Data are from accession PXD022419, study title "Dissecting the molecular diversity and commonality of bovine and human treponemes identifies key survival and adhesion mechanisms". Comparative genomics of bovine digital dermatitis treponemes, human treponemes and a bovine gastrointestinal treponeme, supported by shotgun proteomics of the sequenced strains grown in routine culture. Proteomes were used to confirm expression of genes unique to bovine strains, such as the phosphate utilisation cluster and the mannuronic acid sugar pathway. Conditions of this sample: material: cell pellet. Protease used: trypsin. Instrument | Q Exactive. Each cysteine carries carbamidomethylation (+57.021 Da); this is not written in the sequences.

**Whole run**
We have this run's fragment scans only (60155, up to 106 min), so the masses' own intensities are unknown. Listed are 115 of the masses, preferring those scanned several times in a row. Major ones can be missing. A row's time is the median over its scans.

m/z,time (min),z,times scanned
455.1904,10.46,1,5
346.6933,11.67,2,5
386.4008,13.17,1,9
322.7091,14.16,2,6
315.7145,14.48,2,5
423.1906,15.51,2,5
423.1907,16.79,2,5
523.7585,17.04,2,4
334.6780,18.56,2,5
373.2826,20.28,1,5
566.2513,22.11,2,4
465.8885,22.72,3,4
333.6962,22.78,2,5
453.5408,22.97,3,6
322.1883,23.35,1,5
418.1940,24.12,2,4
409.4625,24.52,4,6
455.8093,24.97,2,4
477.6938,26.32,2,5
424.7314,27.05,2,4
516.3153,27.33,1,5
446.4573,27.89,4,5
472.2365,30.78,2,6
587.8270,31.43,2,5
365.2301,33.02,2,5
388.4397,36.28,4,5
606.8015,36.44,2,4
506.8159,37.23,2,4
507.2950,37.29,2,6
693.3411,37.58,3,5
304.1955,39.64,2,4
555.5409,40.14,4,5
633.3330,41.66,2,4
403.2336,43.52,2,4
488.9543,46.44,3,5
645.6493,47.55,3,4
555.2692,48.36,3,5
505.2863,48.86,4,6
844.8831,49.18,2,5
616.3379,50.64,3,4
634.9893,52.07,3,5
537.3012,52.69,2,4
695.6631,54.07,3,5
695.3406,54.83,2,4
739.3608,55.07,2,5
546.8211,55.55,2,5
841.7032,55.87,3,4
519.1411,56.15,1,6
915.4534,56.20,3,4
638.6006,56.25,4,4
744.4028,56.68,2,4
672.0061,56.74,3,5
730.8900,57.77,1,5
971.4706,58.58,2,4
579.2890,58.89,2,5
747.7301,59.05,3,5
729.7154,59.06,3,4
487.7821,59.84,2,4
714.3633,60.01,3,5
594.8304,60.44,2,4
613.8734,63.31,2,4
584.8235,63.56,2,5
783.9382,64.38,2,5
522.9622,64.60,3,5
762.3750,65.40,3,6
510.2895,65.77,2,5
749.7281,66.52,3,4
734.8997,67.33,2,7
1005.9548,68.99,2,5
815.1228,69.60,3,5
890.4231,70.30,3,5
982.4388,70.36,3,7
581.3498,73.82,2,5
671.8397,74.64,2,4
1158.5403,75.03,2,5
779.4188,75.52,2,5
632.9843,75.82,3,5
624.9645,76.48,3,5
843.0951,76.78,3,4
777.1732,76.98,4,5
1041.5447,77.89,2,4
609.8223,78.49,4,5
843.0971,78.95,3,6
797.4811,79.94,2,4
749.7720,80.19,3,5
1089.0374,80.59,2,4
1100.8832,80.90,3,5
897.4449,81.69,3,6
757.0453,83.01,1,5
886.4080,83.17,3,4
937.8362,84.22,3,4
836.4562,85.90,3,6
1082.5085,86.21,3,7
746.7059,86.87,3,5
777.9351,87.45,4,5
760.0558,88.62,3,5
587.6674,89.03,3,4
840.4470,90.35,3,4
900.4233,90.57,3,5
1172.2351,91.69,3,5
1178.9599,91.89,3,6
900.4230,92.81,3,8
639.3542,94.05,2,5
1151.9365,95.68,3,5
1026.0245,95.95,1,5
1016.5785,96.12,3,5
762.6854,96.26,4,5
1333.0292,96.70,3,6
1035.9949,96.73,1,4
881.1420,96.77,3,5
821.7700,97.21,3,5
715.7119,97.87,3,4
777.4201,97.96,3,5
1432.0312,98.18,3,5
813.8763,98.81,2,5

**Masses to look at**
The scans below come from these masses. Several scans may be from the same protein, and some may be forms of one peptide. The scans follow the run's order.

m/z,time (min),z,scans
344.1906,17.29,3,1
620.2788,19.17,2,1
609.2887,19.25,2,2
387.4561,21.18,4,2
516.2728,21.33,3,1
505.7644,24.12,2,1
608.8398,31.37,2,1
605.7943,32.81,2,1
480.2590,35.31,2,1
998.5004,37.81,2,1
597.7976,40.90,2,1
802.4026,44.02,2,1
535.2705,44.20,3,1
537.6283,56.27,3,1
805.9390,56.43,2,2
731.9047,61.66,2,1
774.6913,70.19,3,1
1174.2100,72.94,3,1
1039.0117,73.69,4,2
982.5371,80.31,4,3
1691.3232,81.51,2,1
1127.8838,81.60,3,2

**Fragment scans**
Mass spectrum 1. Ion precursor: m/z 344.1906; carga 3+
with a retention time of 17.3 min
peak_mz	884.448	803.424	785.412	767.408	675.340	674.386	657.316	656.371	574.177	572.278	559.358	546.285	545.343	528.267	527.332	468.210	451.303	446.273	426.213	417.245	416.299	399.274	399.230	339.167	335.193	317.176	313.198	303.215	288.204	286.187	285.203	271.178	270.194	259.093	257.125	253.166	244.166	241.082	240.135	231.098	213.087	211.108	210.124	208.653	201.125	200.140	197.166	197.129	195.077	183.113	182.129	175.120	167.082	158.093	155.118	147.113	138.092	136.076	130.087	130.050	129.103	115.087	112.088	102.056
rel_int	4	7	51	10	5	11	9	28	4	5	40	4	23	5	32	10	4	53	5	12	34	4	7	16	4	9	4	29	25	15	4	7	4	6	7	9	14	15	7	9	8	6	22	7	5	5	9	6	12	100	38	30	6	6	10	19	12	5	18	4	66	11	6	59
Rank 1: QVEEEIRK
Confidence: 99%
Peak labels:
- 147.113: y1
- 303.215: y2
- 416.299: y3
- 208.653: y3++
- 545.343: y4
- 674.386: y5
- 803.424: y6
- 884.448: b7
- 129.103: y1-H2O
- 130.087: y1-NH3
- 285.203: y2-H2O
- 286.187: y2-NH3
- 399.274: y3-NH3
- 527.332: y4-H2O
- 656.371: y5-H2O
- 785.412: y6-H2O
- 210.124: b2-H2O
- 211.108: b2-NH3
- 339.167: b3-H2O
- 468.210: b4-H2O
- 200.140: a2
- 102.056: imm(E)
- 112.088: imm(R-NH3)

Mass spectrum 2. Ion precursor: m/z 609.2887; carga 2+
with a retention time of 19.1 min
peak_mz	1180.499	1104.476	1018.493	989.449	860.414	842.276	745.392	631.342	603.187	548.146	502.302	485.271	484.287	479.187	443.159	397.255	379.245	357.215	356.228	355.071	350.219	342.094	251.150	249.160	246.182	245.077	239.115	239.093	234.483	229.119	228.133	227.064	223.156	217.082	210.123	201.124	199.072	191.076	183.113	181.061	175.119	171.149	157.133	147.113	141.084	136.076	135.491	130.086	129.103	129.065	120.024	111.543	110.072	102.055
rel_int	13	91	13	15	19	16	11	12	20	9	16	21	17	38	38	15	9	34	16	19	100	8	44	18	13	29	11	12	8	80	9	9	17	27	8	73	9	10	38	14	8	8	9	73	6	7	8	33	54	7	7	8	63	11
Rank 1: IDEDNEQQVK
Confidence: 99%
Peak labels:
- 147.113: y1
- 246.182: y2
- 502.302: y4
- 631.342: y5
- 745.392: y6
- 860.414: y7
- 989.449: y8
- 1104.476: y9
- 229.119: b2
- 129.103: y1-H2O
- 130.086: y1-NH3
- 356.228: y3-H2O
- 357.215: y3-NH3
- 484.287: y4-H2O
- 485.271: y4-NH3
- 201.124: a2
- 102.055: imm(E)

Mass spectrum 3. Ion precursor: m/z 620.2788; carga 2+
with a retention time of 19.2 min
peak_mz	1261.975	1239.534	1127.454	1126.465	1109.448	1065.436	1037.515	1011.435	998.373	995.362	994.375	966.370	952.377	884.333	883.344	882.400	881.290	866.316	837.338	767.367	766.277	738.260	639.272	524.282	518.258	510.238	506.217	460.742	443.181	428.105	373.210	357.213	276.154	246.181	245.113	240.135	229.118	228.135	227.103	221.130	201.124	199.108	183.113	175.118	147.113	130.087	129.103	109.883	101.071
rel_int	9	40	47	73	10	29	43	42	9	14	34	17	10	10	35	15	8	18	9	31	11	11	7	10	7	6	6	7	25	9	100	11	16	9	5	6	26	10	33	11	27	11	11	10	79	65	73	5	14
Against scan 2, the neutral mass is about 21.98 Da heavier. Recurring here: scan 2's b2, y1 and y2. Shifted by that mass: scan 2's y6 to 767.367, y7 to 882.400, y8 to 1011.435, y9 to 1126.465.
Rank 1: IDEDNEQQVK plus a sodium ion in place of a proton (+21.982 Da), site not determined
Confidence: 90%
Peak labels:
- 147.113: y1
- 246.181: y2
- 767.367: y6
- 882.400: y7
- 1011.435: y8
- 506.217: y8++
- 1126.465: y9
- 229.118: b2
- 738.260: b6
- 866.316: b7
- 994.375: b8
- 129.103: y1-H2O
- 130.087: y1-NH3
- 357.213: y3-NH3
- 1109.448: y9-NH3
- 201.124: a2
- 228.135: internal QV
- 101.071: imm(Q)

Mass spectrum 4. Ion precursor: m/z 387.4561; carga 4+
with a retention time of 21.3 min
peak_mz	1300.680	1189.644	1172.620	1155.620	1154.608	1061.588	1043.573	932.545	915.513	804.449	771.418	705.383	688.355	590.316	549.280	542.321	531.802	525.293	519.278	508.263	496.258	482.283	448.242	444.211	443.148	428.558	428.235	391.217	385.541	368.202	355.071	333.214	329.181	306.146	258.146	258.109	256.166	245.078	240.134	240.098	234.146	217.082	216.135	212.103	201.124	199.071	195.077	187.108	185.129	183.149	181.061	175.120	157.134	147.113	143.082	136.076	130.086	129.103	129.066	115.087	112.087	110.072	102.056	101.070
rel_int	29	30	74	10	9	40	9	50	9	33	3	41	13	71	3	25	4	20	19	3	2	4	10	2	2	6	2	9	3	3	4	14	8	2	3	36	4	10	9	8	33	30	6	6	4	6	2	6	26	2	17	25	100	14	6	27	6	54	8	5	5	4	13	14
Rank 1: LDEQEKVYPNRR
Confidence: 99%
Peak labels:
- 175.120: y1
- 542.321: y4
- 705.383: y5
- 804.449: y6
- 932.545: y7
- 1061.588: y8
- 1189.644: y9
- 428.235: y3-NH3
- 525.293: y4-NH3
- 688.355: y5-NH3
- 915.513: y7-NH3
- 1043.573: y8-H2O
- 1172.620: y9-NH3
- 1300.680: y10-H2O
- 201.124: a2
- 212.103: internal PN
- 217.082: internal DE-CO
- 240.098: internal EQ-H2O
- 240.134: internal EK-H2O
- 245.078: internal DE
- 258.109: internal EQ
- 258.146: internal EK
- 101.070: imm(Q)
- 102.056: imm(E)
- 112.087: imm(R-NH3)
- 136.076: imm(Y)
Probable second peptide in the scan: ALAADVSK [z=2] - y1 147.113, b2 185.129, y2 234.146, b3 256.166, y3 333.214, y4 448.242, y5 519.278, y6 590.316

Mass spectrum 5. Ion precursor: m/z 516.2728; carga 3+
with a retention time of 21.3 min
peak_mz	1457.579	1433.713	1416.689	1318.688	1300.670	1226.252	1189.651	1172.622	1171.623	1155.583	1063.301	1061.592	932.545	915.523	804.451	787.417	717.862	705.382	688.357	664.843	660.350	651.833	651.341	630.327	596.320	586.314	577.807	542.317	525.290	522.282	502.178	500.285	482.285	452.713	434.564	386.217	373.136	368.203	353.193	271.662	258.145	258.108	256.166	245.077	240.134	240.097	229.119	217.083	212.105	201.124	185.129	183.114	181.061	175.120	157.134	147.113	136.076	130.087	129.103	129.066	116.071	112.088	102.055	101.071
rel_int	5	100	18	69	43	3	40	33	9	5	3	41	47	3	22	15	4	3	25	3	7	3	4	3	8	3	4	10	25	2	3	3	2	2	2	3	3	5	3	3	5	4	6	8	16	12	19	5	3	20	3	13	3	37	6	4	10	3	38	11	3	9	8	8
Same neutral mass as scan 4, at another charge and at about the same time. Recurring here: that scan's y1, y4, y5, y6, y7, y8 and y9.
Rank 1: LDEQEKVYPNRR
Confidence: 99%
Peak labels:
- 175.120: y1
- 542.317: y4
- 271.662: y4++
- 705.382: y5
- 353.193: y5++
- 804.451: y6
- 932.545: y7
- 1061.592: y8
- 1189.651: y9
- 1318.688: y10
- 1433.713: y11
- 229.119: b2
- 525.290: y4-NH3
- 688.357: y5-NH3
- 787.417: y6-NH3
- 915.523: y7-NH3
- 1171.623: y9-H2O
- 1172.622: y9-NH3
- 586.314: y9-H2O++
- 1300.670: y10-H2O
- 651.341: y10-NH3++
- 1416.689: y11-NH3
- 201.124: a2
- 212.105: internal PN
- 217.083: internal DE-CO
- 240.097: internal EQ-H2O
- 240.134: internal EK-H2O
- 245.077: internal DE
- 258.108: internal EQ
- 258.145: internal EK
- 368.203: internal PNR
- 373.136: internal DEQ
- 502.178: internal DEQE
- 101.071: imm(Q)
- 102.055: imm(E)
- 112.088: imm(R-NH3)
- 136.076: imm(Y)

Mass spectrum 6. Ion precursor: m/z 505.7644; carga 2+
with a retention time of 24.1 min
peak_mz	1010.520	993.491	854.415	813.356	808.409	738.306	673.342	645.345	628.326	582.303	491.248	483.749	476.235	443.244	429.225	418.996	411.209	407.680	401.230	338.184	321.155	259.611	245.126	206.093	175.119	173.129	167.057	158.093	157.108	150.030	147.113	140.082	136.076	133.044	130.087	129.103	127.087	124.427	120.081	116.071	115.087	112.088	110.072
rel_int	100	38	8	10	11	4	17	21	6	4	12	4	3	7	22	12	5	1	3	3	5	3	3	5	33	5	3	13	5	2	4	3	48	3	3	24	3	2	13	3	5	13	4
Rank 1: RGGGTPFYR
Confidence: 99%
Peak labels:
- 175.119: y1
- 338.184: y2
- 582.303: y4
- 854.415: y8
- 429.225: b5
- 673.342: b7
- 157.108: y1-H2O
- 158.093: y1-NH3
- 321.155: y2-NH3
- 411.209: b5-H2O
- 645.345: a7
- 1010.520: p
- 112.088: imm(R-NH3)
- 120.081: imm(F)
- 136.076: imm(Y)

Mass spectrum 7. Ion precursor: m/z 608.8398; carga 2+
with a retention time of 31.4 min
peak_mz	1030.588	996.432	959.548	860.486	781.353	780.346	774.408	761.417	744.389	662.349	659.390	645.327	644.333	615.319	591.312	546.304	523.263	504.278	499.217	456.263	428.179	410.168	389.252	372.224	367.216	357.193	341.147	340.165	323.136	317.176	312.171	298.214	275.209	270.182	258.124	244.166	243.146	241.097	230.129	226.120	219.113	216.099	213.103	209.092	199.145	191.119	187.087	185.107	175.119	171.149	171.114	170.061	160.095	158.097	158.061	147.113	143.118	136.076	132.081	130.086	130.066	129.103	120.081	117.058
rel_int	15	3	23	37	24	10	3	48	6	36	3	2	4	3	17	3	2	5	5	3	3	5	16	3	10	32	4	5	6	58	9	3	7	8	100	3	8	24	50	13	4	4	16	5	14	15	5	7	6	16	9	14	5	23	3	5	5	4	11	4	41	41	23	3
Rank 1: WAVVVASDNKK
Confidence: 99%
Peak labels:
- 147.113: y1
- 275.209: y2
- 389.252: y3
- 504.278: y4
- 591.312: y5
- 662.349: y6
- 761.417: y7
- 860.486: y8
- 959.548: y9
- 1030.588: y10
- 258.124: b2
- 357.193: b3
- 456.263: b4
- 129.103: y1-H2O
- 130.086: y1-NH3
- 372.224: y3-NH3
- 644.333: y6-H2O
- 645.327: y6-NH3
- 744.389: y7-NH3
- 230.129: a2
- 143.118: internal AV-CO
- 171.114: internal AV
- 171.149: internal VV-CO
- 199.145: internal VV
- 243.146: internal NK
- 270.182: internal AVV
- 298.214: internal VVV

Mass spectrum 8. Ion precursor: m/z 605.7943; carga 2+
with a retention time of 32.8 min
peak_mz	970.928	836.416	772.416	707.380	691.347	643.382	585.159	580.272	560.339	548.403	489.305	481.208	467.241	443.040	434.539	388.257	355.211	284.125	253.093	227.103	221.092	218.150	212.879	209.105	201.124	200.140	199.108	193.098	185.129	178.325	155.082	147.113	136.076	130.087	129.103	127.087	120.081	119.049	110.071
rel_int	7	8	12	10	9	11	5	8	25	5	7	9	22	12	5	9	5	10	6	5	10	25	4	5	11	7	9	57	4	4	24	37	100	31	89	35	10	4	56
Rank 1: GYGPEM[Oxidation]ATGLAK
Confidence: 99%
Peak labels:
- 147.113: y1
- 218.150: y2
- 388.257: y4
- 489.305: y5
- 560.339: y6
- 707.380: y7
- 836.416: y8
- 467.241: y9++
- 221.092: b2
- 129.103: y1-H2O
- 130.087: y1-NH3
- 200.140: y2-H2O
- 201.124: y2-NH3
- 643.382: y7-CH4SO
- 772.416: y8-CH4SO
- 193.098: a2
- 127.087: internal GP-CO
- 155.082: internal GP
- 185.129: internal LA
- 199.108: internal PE-CO
- 227.103: internal PE
- 284.125: internal GPE
- 136.076: imm(Y)

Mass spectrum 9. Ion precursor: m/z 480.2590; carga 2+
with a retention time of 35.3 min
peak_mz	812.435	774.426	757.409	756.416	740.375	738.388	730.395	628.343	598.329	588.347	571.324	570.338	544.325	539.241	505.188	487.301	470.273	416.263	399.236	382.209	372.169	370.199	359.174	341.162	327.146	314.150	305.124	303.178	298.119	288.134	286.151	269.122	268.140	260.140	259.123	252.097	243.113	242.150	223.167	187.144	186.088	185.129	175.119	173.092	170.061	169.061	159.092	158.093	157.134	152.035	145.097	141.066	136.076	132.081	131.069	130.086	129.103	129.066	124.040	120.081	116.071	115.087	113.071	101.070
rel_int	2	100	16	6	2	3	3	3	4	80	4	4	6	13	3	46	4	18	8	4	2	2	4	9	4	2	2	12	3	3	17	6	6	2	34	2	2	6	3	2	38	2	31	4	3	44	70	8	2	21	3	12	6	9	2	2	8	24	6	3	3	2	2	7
Rank 1: GQWTALQR
Confidence: 99%
Peak labels:
- 175.119: y1
- 303.178: y2
- 416.263: y3
- 487.301: y4
- 588.347: y5
- 774.426: y6
- 186.088: b2
- 372.169: b3
- 286.151: y2-NH3
- 399.236: y3-NH3
- 470.273: y4-NH3
- 570.338: y5-H2O
- 571.324: y5-NH3
- 756.416: y6-H2O
- 757.409: y6-NH3
- 169.061: b2-NH3
- 158.093: a2
- 145.097: internal TA-CO
- 157.134: internal AL-CO
- 173.092: internal TA
- 185.129: internal AL
- 242.150: internal LQ
- 260.140: internal WT-CO
- 288.134: internal WT
- 341.162: internal WTA-H2O
- 359.174: internal WTA
- 101.070: imm(Q)
- 159.092: imm(W)

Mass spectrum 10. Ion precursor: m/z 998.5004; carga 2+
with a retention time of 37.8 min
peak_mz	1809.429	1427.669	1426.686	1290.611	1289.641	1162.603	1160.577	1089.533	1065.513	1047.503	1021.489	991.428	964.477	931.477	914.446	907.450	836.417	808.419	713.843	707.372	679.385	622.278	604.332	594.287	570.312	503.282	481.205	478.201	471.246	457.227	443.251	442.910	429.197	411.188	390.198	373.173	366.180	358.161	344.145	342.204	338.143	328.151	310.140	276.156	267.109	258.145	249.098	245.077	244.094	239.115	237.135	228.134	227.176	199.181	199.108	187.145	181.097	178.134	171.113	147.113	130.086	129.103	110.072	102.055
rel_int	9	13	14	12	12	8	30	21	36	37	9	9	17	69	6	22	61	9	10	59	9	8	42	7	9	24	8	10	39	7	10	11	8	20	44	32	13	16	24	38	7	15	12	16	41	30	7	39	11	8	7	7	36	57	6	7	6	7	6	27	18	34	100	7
Rank 1: LIDEVHEAGTPTETLNEK
Confidence: 99%
Peak labels:
- 147.113: y1
- 276.156: y2
- 390.198: y3
- 503.282: y4
- 604.332: y5
- 931.477: y8
- 1089.533: y10
- 1160.577: y11
- 1289.641: y12
- 1426.686: y13
- 713.843: y13++
- 227.176: b2
- 342.204: b3
- 471.246: b4
- 570.312: b5
- 707.372: b6
- 836.417: b7
- 907.450: b8
- 964.477: b9
- 1065.513: b10
- 129.103: y1-H2O
- 130.086: y1-NH3
- 258.145: y2-H2O
- 373.173: y3-NH3
- 914.446: y8-NH3
- 1047.503: b10-H2O
- 199.181: a2
- 443.251: a4
- 808.419: a7
- 171.113: internal TP-CO
- 181.097: internal TP-H2O
- 199.108: internal TP
- 228.134: internal LN
- 237.135: internal VH
- 239.115: internal HE-CO
- 244.094: internal NE
- 245.077: internal DE
- 249.098: internal HE-H2O
- 267.109: internal HE
- 310.140: internal PTE-H2O
- 328.151: internal PTE
- 344.145: internal DEV
- 358.161: internal IDE
- 366.180: internal EVH
- 429.197: internal TPTE
- 457.227: internal IDEV
- 481.205: internal DEVH
- 102.055: imm(E)
- 110.072: imm(H)

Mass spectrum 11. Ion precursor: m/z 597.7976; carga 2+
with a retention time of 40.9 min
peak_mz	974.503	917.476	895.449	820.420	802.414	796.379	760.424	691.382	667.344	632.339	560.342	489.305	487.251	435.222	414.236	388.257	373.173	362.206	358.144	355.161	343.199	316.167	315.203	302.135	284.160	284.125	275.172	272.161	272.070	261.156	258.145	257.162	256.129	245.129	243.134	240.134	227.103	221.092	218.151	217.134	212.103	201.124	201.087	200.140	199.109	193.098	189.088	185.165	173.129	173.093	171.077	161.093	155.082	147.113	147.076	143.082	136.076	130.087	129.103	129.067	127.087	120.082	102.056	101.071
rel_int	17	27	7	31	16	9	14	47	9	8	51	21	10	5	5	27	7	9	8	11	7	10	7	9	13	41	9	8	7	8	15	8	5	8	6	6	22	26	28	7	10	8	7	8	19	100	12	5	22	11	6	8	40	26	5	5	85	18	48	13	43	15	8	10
Relative to scan 8, this peptide measures about 15.99 Da lighter. Recurring here: that scan's b2, y1, y2, y4, y5 and y6. Moved by the same mass: that scan's y7 to 691.382, y8 to 820.420.
Rank 1: GYGPEMATGLAK
Confidence: 99%
Peak labels:
- 147.113: y1
- 218.151: y2
- 388.257: y4
- 489.305: y5
- 560.342: y6
- 691.382: y7
- 820.420: y8
- 917.476: y9
- 974.503: y10
- 221.092: b2
- 129.103: y1-H2O
- 130.087: y1-NH3
- 200.140: y2-H2O
- 201.124: y2-NH3
- 272.161: y6-NH3++
- 802.414: y8-H2O
- 193.098: a2
- 127.087: internal GP-CO
- 155.082: internal GP
- 173.093: internal AT
- 199.109: internal PE-CO
- 227.103: internal PE
- 284.125: internal GPE
- 343.199: internal ATGL
- 358.144: internal PEM
- 102.056: imm(E)
- 136.076: imm(Y)

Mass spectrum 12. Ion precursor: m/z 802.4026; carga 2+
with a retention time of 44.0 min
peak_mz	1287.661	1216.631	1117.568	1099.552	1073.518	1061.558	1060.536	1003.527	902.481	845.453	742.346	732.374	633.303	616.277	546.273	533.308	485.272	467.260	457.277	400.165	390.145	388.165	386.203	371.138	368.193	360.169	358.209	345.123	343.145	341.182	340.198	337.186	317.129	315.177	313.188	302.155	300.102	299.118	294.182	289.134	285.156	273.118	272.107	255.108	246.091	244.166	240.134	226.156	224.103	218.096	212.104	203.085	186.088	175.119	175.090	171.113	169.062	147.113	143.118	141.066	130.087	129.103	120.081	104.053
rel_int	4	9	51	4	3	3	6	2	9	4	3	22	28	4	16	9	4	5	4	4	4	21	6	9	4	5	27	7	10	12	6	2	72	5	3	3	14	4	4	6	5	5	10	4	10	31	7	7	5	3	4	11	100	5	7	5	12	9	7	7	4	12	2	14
Rank 1: ANMAVGGTGIVSGMNPK
Confidence: 99%
Peak labels:
- 147.113: y1
- 244.166: y2
- 358.209: y3
- 546.273: y5
- 633.303: y6
- 732.374: y7
- 845.453: y8
- 902.481: y9
- 1003.527: y10
- 1060.536: y11
- 1117.568: y12
- 1216.631: y13
- 1287.661: y14
- 186.088: b2
- 317.129: b3
- 388.165: b4
- 129.103: y1-H2O
- 130.087: y1-NH3
- 226.156: y2-H2O
- 340.198: y3-H2O
- 341.182: y3-NH3
- 616.277: y6-NH3
- 1099.552: y12-H2O
- 169.062: b2-NH3
- 299.118: b3-H2O
- 300.102: b3-NH3
- 371.138: b4-NH3
- 289.134: a3
- 360.169: a4
- 143.118: internal AV-CO
- 171.113: internal AV
- 175.090: internal MA-CO
- 203.085: internal MA
- 212.104: internal NP
- 218.096: internal NM-CO
- 246.091: internal NM
- 273.118: internal GGTG
- 285.156: internal AVGG
- 302.155: internal MAV
- 343.145: internal MNP
- 390.145: internal SGMN
- 400.165: internal GMNP
- 104.053: imm(M)

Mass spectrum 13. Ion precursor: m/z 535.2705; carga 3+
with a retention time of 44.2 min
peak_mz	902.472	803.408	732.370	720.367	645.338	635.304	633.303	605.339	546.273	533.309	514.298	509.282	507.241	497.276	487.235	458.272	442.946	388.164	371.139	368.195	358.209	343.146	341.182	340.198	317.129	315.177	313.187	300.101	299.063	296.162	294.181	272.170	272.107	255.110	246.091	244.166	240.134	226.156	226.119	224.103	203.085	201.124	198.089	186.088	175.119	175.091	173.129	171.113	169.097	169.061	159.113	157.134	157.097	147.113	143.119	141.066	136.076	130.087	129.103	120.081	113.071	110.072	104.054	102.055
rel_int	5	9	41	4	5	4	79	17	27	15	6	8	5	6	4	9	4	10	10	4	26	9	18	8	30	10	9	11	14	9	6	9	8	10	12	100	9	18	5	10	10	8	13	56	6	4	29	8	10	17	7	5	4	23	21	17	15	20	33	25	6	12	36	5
Same neutral mass as scan 12, in a different charge state and at about the same time. Recurring here: that scan's b4, y1, y2, y3, y5, y6, y7 and y9.
Rank 1: ANMAVGGTGIVSGMNPK
Confidence: 99%
Peak labels:
- 147.113: y1
- 244.166: y2
- 358.209: y3
- 546.273: y5
- 633.303: y6
- 732.370: y7
- 902.472: y9
- 186.088: b2
- 317.129: b3
- 388.164: b4
- 487.235: b5
- 129.103: y1-H2O
- 130.087: y1-NH3
- 226.156: y2-H2O
- 340.198: y3-H2O
- 341.182: y3-NH3
- 169.061: b2-NH3
- 300.101: b3-NH3
- 371.139: b4-NH3
- 143.119: internal AV-CO
- 157.097: internal VG
- 171.113: internal AV
- 175.091: internal MA-CO
- 203.085: internal MA
- 246.091: internal NM
- 343.146: internal MNP
- 104.054: imm(M)

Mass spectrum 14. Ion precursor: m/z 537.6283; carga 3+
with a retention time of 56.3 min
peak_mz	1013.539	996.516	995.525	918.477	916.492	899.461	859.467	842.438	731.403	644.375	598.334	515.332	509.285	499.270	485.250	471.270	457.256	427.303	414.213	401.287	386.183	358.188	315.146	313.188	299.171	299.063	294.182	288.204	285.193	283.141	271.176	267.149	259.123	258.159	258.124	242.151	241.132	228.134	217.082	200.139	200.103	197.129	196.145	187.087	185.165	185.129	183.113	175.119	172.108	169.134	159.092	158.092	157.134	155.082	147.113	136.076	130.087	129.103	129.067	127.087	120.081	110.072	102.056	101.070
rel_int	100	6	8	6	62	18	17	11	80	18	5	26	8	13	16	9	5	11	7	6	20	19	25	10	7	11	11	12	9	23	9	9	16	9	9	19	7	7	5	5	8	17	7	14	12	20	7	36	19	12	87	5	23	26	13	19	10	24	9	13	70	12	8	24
Rank 1: IAGAWVPGQSENLLR
Confidence: 99%
Peak labels:
- 175.119: y1
- 288.204: y2
- 401.287: y3
- 515.332: y4
- 644.375: y5
- 731.403: y6
- 859.467: y7
- 916.492: y8
- 1013.539: y9
- 185.129: b2
- 242.151: b3
- 313.188: b4
- 499.270: b5
- 598.334: b6
- 158.092: y1-NH3
- 271.176: y2-NH3
- 842.438: y7-NH3
- 899.461: y8-NH3
- 995.525: y9-H2O
- 996.516: y9-NH3
- 157.134: a2
- 285.193: a4
- 471.270: a5
- 127.087: internal PG-CO
- 129.067: internal AG
- 155.082: internal PG
- 169.134: internal VP-CO
- 197.129: internal VP
- 200.103: internal AGA
- 200.139: internal NL-CO
- 217.082: internal SE
- 228.134: internal NL
- 258.124: internal AW
- 283.141: internal PGQ
- 315.146: internal GAW
- 386.183: internal AGAW
- 414.213: internal GAWV
- 101.070: imm(Q)
- 102.056: imm(E)
- 159.092: imm(W)

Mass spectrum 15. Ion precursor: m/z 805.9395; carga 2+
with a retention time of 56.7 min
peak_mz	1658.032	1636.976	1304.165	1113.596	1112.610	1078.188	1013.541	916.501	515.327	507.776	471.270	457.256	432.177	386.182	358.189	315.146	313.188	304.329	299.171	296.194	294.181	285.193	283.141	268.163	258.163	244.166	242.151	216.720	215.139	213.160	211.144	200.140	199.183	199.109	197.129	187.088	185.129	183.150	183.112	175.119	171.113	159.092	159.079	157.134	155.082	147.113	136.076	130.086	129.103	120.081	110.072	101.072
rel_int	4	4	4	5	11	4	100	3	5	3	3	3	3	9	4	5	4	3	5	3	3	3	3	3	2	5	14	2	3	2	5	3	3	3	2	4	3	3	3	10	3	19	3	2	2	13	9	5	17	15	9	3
Same neutral mass as scan 14, at another charge and at about the same time. The peaks in common include that scan's b2, b3, b4, y1, y4 and y9.
Rank 1: IAGAWVPGQSENLLR
Confidence: 99%
Peak labels:
- 175.119: y1
- 515.327: y4
- 1013.541: y9
- 1112.610: y10
- 185.129: b2
- 242.151: b3
- 313.188: b4
- 157.134: a2
- 285.193: a4
- 155.082: internal PG
- 197.129: internal VP
- 283.141: internal PGQ
- 315.146: internal GAW
- 386.182: internal AGAW
- 101.072: imm(Q)
- 159.092: imm(W)

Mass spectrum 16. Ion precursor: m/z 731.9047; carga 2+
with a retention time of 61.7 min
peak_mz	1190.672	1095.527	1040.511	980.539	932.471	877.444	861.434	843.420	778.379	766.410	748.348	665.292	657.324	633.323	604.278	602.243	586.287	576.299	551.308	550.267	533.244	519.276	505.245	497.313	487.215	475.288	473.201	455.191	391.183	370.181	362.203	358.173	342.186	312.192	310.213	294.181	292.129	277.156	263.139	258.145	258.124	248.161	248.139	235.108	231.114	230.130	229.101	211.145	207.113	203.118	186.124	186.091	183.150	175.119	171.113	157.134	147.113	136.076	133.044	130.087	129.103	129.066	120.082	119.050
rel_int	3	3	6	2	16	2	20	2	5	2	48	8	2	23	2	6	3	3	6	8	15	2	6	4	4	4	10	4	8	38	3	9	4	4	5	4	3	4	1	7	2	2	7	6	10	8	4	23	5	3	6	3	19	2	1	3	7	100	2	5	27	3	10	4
Rank 1: IPLVYVLN[Deamidated]CSGVK
Confidence: 98%
Peak labels:
- 147.113: y1
- 550.267: y5
- 665.292: y6
- 778.379: y7
- 877.444: y8
- 1040.511: y9
- 211.145: b2
- 129.103: y1-H2O
- 130.087: y1-NH3
- 533.244: y5-NH3
- 183.150: a2
- 310.213: internal PLV
- 133.044: imm(C(cam))
- 136.076: imm(Y)

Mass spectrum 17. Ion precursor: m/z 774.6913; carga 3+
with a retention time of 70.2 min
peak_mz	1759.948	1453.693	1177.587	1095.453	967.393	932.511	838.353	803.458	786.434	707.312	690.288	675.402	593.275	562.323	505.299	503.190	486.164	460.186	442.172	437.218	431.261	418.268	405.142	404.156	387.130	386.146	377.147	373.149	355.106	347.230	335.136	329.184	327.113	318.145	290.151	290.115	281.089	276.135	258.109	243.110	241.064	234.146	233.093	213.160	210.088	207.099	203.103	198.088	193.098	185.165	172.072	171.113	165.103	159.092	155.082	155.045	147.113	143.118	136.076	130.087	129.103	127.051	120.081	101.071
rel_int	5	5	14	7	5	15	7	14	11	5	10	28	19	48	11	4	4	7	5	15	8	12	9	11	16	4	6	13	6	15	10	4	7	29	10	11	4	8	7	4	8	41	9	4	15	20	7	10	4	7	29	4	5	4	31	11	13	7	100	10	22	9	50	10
Rank 1: GNYSMPGYFQNMEQIGSALSK
Confidence: 99%
Peak labels:
- 147.113: y1
- 234.146: y2
- 347.230: y3
- 418.268: y4
- 505.299: y5
- 562.323: y6
- 675.402: y7
- 803.458: y8
- 932.511: y9
- 1177.587: y11
- 172.072: b2
- 335.136: b3
- 129.103: y1-H2O
- 130.087: y1-NH3
- 786.434: y8-NH3
- 155.045: b2-NH3
- 404.156: b4-H2O
- 405.142: b4-NH3
- 143.118: internal IG-CO
- 155.082: internal PG
- 171.113: internal IG
- 243.110: internal QN
- 258.109: internal EQ
- 276.135: internal FQ
- 318.145: internal PGY
- 329.184: internal IGSA
- 503.190: internal QNME
- 593.275: internal PGYFQ
- 707.312: internal PGYFQN
- 101.071: imm(Q)
- 120.081: imm(F)
- 136.076: imm(Y)

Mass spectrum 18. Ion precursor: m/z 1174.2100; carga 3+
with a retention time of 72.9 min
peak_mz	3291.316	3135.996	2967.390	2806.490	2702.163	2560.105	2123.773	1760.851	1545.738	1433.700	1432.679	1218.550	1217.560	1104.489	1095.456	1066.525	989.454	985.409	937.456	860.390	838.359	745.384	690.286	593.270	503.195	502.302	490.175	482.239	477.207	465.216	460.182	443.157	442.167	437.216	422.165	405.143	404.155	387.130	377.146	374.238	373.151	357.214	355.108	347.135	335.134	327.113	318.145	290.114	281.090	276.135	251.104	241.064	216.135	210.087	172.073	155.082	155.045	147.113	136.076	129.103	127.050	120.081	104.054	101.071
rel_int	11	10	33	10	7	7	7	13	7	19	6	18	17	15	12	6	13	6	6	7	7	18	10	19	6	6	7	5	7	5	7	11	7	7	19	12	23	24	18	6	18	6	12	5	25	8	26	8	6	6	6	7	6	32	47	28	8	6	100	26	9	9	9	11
Compared with scan 17, this peptide measures about 1198.56 Da heavier. Shared peaks include that scan's b2, b3 and y1. Moved by the same mass: scan 17's y2 to 1432.679 (y12 here), y6 to 1760.851 (y16 here).
Rank 1: GNYSMPGYFQNMEQIGSALSKIDEDNEQQVK
Confidence: 90%
Peak labels:
- 147.113: y1
- 374.238: y3
- 502.302: y4
- 745.384: y6
- 989.454: y8
- 1104.489: y9
- 1217.560: y10
- 1432.679: y12
- 1760.851: y16
- 172.073: b2
- 335.134: b3
- 422.165: b4
- 129.103: y1-H2O
- 357.214: y3-NH3
- 155.045: b2-NH3
- 404.155: b4-H2O
- 405.143: b4-NH3
- 155.082: internal PG
- 216.135: internal SK
- 251.104: internal YS
- 276.135: internal FQ
- 318.145: internal PGY
- 373.151: internal SMPG
- 465.216: internal PGYF
- 593.270: internal PGYFQ
- 101.071: imm(Q)
- 104.054: imm(M)
- 120.081: imm(F)
- 136.076: imm(Y)

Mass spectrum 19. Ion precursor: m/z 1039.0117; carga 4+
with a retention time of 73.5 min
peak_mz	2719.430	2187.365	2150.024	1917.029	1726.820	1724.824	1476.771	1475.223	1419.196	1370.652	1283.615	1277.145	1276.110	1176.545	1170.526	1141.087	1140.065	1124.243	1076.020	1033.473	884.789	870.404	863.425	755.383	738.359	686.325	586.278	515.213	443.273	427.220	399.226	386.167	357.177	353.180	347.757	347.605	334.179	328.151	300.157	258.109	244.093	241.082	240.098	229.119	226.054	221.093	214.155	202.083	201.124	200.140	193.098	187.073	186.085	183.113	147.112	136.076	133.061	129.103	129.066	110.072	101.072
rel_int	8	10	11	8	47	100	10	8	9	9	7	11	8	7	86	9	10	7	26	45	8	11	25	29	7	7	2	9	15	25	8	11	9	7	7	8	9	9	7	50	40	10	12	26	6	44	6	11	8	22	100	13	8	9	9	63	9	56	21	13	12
Rank 1: GYIDQEGAEQIIDAVSNAKPTEVPGTVSIHYDQTGFFR
Confidence: 90%
Peak labels:
- 755.383: y6
- 870.404: y7
- 1033.473: y8
- 1170.526: y9
- 1283.615: y10
- 1370.652: y11
- 1724.824: y15
- 1076.020: y19++
- 1140.065: y20++
- 1276.110: y23++
- 1475.223: y27++
- 221.093: b2
- 334.179: b3
- 738.359: y6-NH3
- 193.098: a2
- 129.066: internal GA
- 183.113: internal TV-H2O
- 186.085: internal NA
- 200.140: internal AK
- 201.124: internal TV
- 202.083: internal SN
- 229.119: internal ID
- 240.098: internal QE-H2O
- 244.093: internal DQ
- 258.109: internal QE
- 328.151: internal PTE
- 357.177: internal IDQ
- 386.167: internal QEGA
- 101.072: imm(Q)
- 110.072: imm(H)
- 136.076: imm(Y)

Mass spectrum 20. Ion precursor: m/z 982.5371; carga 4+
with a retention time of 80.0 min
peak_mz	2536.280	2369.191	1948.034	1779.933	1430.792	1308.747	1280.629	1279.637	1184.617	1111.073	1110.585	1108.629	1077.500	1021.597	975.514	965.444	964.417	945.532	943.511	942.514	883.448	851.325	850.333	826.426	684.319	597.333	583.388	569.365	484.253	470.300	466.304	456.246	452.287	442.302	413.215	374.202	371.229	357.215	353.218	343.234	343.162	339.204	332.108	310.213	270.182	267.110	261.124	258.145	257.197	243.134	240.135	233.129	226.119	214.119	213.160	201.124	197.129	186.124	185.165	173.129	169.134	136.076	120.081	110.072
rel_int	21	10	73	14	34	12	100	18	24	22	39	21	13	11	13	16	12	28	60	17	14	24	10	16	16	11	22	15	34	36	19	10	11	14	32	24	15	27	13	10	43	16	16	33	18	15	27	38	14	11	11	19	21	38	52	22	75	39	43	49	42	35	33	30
Rank 1: NVELEQLGVPVIVGIFGTNPAGGGYHSISPTILIAHEK
Confidence: 90%
Peak labels:
- 413.215: y3
- 484.253: y4
- 597.333: y5
- 1021.597: y9
- 1108.629: y10
- 1308.747: y12
- 1779.933: y17
- 1948.034: y19
- 1110.585: y22++
- 214.119: b2
- 343.162: b3
- 456.246: b4
- 826.426: b7
- 883.448: b8
- 258.145: y2-H2O
- 1430.792: b14-NH3
- 186.124: a2
- 226.119: internal PAG
- 270.182: internal LGV
- 310.213: internal PVI
- 353.218: internal GVPV
- 466.304: internal PVIVG
- 110.072: imm(H)
- 120.081: imm(F)
- 136.076: imm(Y)

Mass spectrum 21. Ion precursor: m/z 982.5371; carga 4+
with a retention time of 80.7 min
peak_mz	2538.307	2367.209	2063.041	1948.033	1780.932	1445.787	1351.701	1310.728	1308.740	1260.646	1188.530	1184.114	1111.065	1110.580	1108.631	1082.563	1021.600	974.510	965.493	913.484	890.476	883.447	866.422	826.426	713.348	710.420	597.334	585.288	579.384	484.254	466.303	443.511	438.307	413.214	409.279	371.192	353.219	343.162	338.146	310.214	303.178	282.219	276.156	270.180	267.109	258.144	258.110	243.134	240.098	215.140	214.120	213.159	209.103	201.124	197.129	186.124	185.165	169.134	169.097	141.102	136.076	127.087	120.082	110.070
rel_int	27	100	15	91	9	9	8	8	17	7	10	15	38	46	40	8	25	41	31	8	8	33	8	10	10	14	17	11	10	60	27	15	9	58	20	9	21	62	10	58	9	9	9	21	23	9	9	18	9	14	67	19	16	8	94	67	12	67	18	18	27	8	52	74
The same precursor as scan 20. Shared peaks include that scan's y3, y4, y5, y9, y10, y12, y19 and y22++.
Rank 1: NVELEQLGVPVIVGIFGTNPAGGGYHSISPTILIAHEK
Confidence: 99%
Peak labels:
- 276.156: y2
- 413.214: y3
- 484.254: y4
- 597.334: y5
- 710.420: y6
- 1021.600: y9
- 1108.631: y10
- 1308.740: y12
- 1445.787: y13
- 890.476: y17++
- 1948.033: y19
- 974.510: y19++
- 1110.580: y22++
- 2367.209: y23
- 1184.114: y23++
- 214.120: b2
- 343.162: b3
- 585.288: b5
- 713.348: b6
- 826.426: b7
- 883.447: b8
- 258.144: y2-H2O
- 1260.646: y25-NH3++
- 866.422: b8-NH3
- 965.493: b9-NH3
- 186.124: a2
- 141.102: internal PA-CO
- 169.097: internal PA
- 169.134: internal VP-CO
- 185.165: internal VI-CO
- 197.129: internal VP
- 201.124: internal SI
- 209.103: internal AH
- 213.159: internal VI
- 215.140: internal TI
- 240.098: internal EQ-H2O
- 243.134: internal EL
- 258.110: internal EQ
- 267.109: internal HE
- 270.180: internal LGV
- 310.214: internal PVI
- 338.146: internal AHE
- 353.219: internal GVPV
- 371.192: internal LEQ
- 409.279: internal VPVI
- 466.303: internal PVIVG
- 579.384: internal PVIVGI
- 110.070: imm(H)
- 120.082: imm(F)
- 136.076: imm(Y)

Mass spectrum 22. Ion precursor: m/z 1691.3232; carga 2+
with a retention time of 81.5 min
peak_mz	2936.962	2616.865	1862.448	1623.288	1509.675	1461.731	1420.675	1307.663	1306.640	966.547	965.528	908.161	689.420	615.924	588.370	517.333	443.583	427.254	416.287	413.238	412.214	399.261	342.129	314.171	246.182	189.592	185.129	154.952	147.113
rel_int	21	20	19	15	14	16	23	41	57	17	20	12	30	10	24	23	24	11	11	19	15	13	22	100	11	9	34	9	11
Rank 1: IAELVDEGTWCPLNSLYNPEDFETATGIVK
Confidence: 90%
Peak labels:
- 147.113: y1
- 246.182: y2
- 416.287: y4
- 517.333: y5
- 588.370: y6
- 689.420: y7
- 965.528: y9
- 1306.640: y12
- 1420.675: y13
- 185.129: b2
- 314.171: b3
- 427.254: b4
- 399.261: y4-NH3
- 342.129: internal PED
- 413.238: internal AELV

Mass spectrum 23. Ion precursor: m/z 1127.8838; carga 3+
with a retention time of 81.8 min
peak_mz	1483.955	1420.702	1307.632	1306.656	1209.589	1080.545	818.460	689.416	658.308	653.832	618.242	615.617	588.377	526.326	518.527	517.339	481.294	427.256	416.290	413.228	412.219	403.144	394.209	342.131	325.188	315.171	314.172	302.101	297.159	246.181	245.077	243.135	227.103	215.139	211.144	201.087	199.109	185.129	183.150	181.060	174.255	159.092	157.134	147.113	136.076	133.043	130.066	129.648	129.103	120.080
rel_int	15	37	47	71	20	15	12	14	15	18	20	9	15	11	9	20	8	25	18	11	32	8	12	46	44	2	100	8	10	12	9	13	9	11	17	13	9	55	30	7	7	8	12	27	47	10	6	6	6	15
The same neutral mass as scan 22, in a different charge state and at about the same time. Shared peaks include scan 22's y1, y2, y4, y5, y6, y7, y12 and y13.
Rank 1: IAELVDEGTWCPLNSLYNPEDFETATGIVK
Confidence: 99%
Peak labels:
- 147.113: y1
- 246.181: y2
- 416.290: y4
- 517.339: y5
- 588.377: y6
- 689.416: y7
- 818.460: y8
- 1080.545: y10
- 1209.589: y11
- 1306.656: y12
- 653.832: y12++
- 1420.702: y13
- 185.129: b2
- 314.172: b3
- 427.256: b4
- 526.326: b5
- 129.103: y1-H2O
- 157.134: a2
- 183.150: internal PL-CO
- 199.109: internal PE-CO
- 201.087: internal AE
- 211.144: internal PL
- 215.139: internal EL-CO
- 227.103: internal PE
- 243.135: internal EL
- 245.077: internal DE
- 302.101: internal DEG
- 325.188: internal PLN
- 342.131: internal PED
- 403.144: internal DEGT
- 412.219: internal PLNS
- 618.242: internal PEDFE
- 120.080: imm(F)
- 133.043: imm(C(cam))
- 136.076: imm(Y)
- 159.092: imm(W)

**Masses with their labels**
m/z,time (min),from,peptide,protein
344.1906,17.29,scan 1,QVEEEIRK,Glutaconyl-CoA decarboxylase subunit alpha (A0AAE6ITU4)
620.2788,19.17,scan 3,"IDEDNEQQVK, carrying a sodium ion in place of a proton (+21.982 Da) at an undetermined site",Glutaconyl-CoA decarboxylase subunit alpha (A0AAE6ITU4)
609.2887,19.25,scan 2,IDEDNEQQVK,Glutaconyl-CoA decarboxylase subunit alpha (A0AAE6ITU4)
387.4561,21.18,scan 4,LDEQEKVYPNRR,Glutaconyl-CoA decarboxylase subunit alpha (A0AAE6ITU4)
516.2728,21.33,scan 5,LDEQEKVYPNRR,Glutaconyl-CoA decarboxylase subunit alpha (A0AAE6ITU4)
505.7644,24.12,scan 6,RGGGTPFYR,Glutaconyl-CoA decarboxylase subunit alpha (A0AAE6ITU4)
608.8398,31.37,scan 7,WAVVVASDNKK,Glutaconyl-CoA decarboxylase subunit alpha (A0AAE6ITU4)
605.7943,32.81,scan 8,GYGPEM[Oxidation]ATGLAK,a variant or close relative of Glutaconyl-CoA decarboxylase subunit alpha (A0AAE6ITU4)
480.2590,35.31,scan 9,GQWTALQR,Glutaconyl-CoA decarboxylase subunit alpha (A0AAE6ITU4)
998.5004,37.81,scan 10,LIDEVHEAGTPTETLNEK,Glutaconyl-CoA decarboxylase subunit alpha (A0AAE6ITU4)
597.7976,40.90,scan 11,GYGPEMATGLAK,a variant or close relative of Glutaconyl-CoA decarboxylase subunit alpha (A0AAE6ITU4)
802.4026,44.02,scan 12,ANMAVGGTGIVSGMNPK,Glutaconyl-CoA decarboxylase subunit alpha (A0AAE6ITU4)
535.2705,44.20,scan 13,ANMAVGGTGIVSGMNPK,Glutaconyl-CoA decarboxylase subunit alpha (A0AAE6ITU4)
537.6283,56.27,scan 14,IAGAWVPGQSENLLR,Glutaconyl-CoA decarboxylase subunit alpha (A0AAE6ITU4)
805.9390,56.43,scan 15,IAGAWVPGQSENLLR,Glutaconyl-CoA decarboxylase subunit alpha (A0AAE6ITU4)
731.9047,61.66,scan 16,IPLVYVLN[Deamidated]CSGVK,Glutaconyl-CoA decarboxylase subunit alpha (A0AAE6ITU4)
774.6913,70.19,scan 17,GNYSMPGYFQNMEQIGSALSK,Glutaconyl-CoA decarboxylase subunit alpha (A0AAE6ITU4)
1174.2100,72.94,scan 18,GNYSMPGYFQNMEQIGSALSKIDEDNEQQVK,Glutaconyl-CoA decarboxylase subunit alpha (A0AAE6ITU4)
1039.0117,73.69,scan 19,GYIDQEGAEQIIDAVSNAKPTEVPGTVSIHYDQTGFFR,Glutaconyl-CoA decarboxylase subunit alpha (A0AAE6ITU4)
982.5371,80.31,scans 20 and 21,NVELEQLGVPVIVGIFGTNPAGGGYHSISPTILIAHEK,Glutaconyl-CoA decarboxylase subunit alpha (A0AAE6ITU4)
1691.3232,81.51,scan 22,IAELVDEGTWCPLNSLYNPEDFETATGIVK,Glutaconyl-CoA decarboxylase subunit alpha (A0AAE6ITU4)
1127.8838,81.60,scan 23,IAELVDEGTWCPLNSLYNPEDFETATGIVK,Glutaconyl-CoA decarboxylase subunit alpha (A0AAE6ITU4)

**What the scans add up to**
- Scans 1, 2, 3, 4, 5, 6, 7, 8, 9, 10, 11, 12, 13, 14, 15, 16, 17, 18, 19, 20, 21, 22 and 23: 16 peptides of Glutaconyl-CoA decarboxylase subunit alpha (FUT82_03405, A0AAE6ITU4, Treponema phagedenis) or of its close relatives.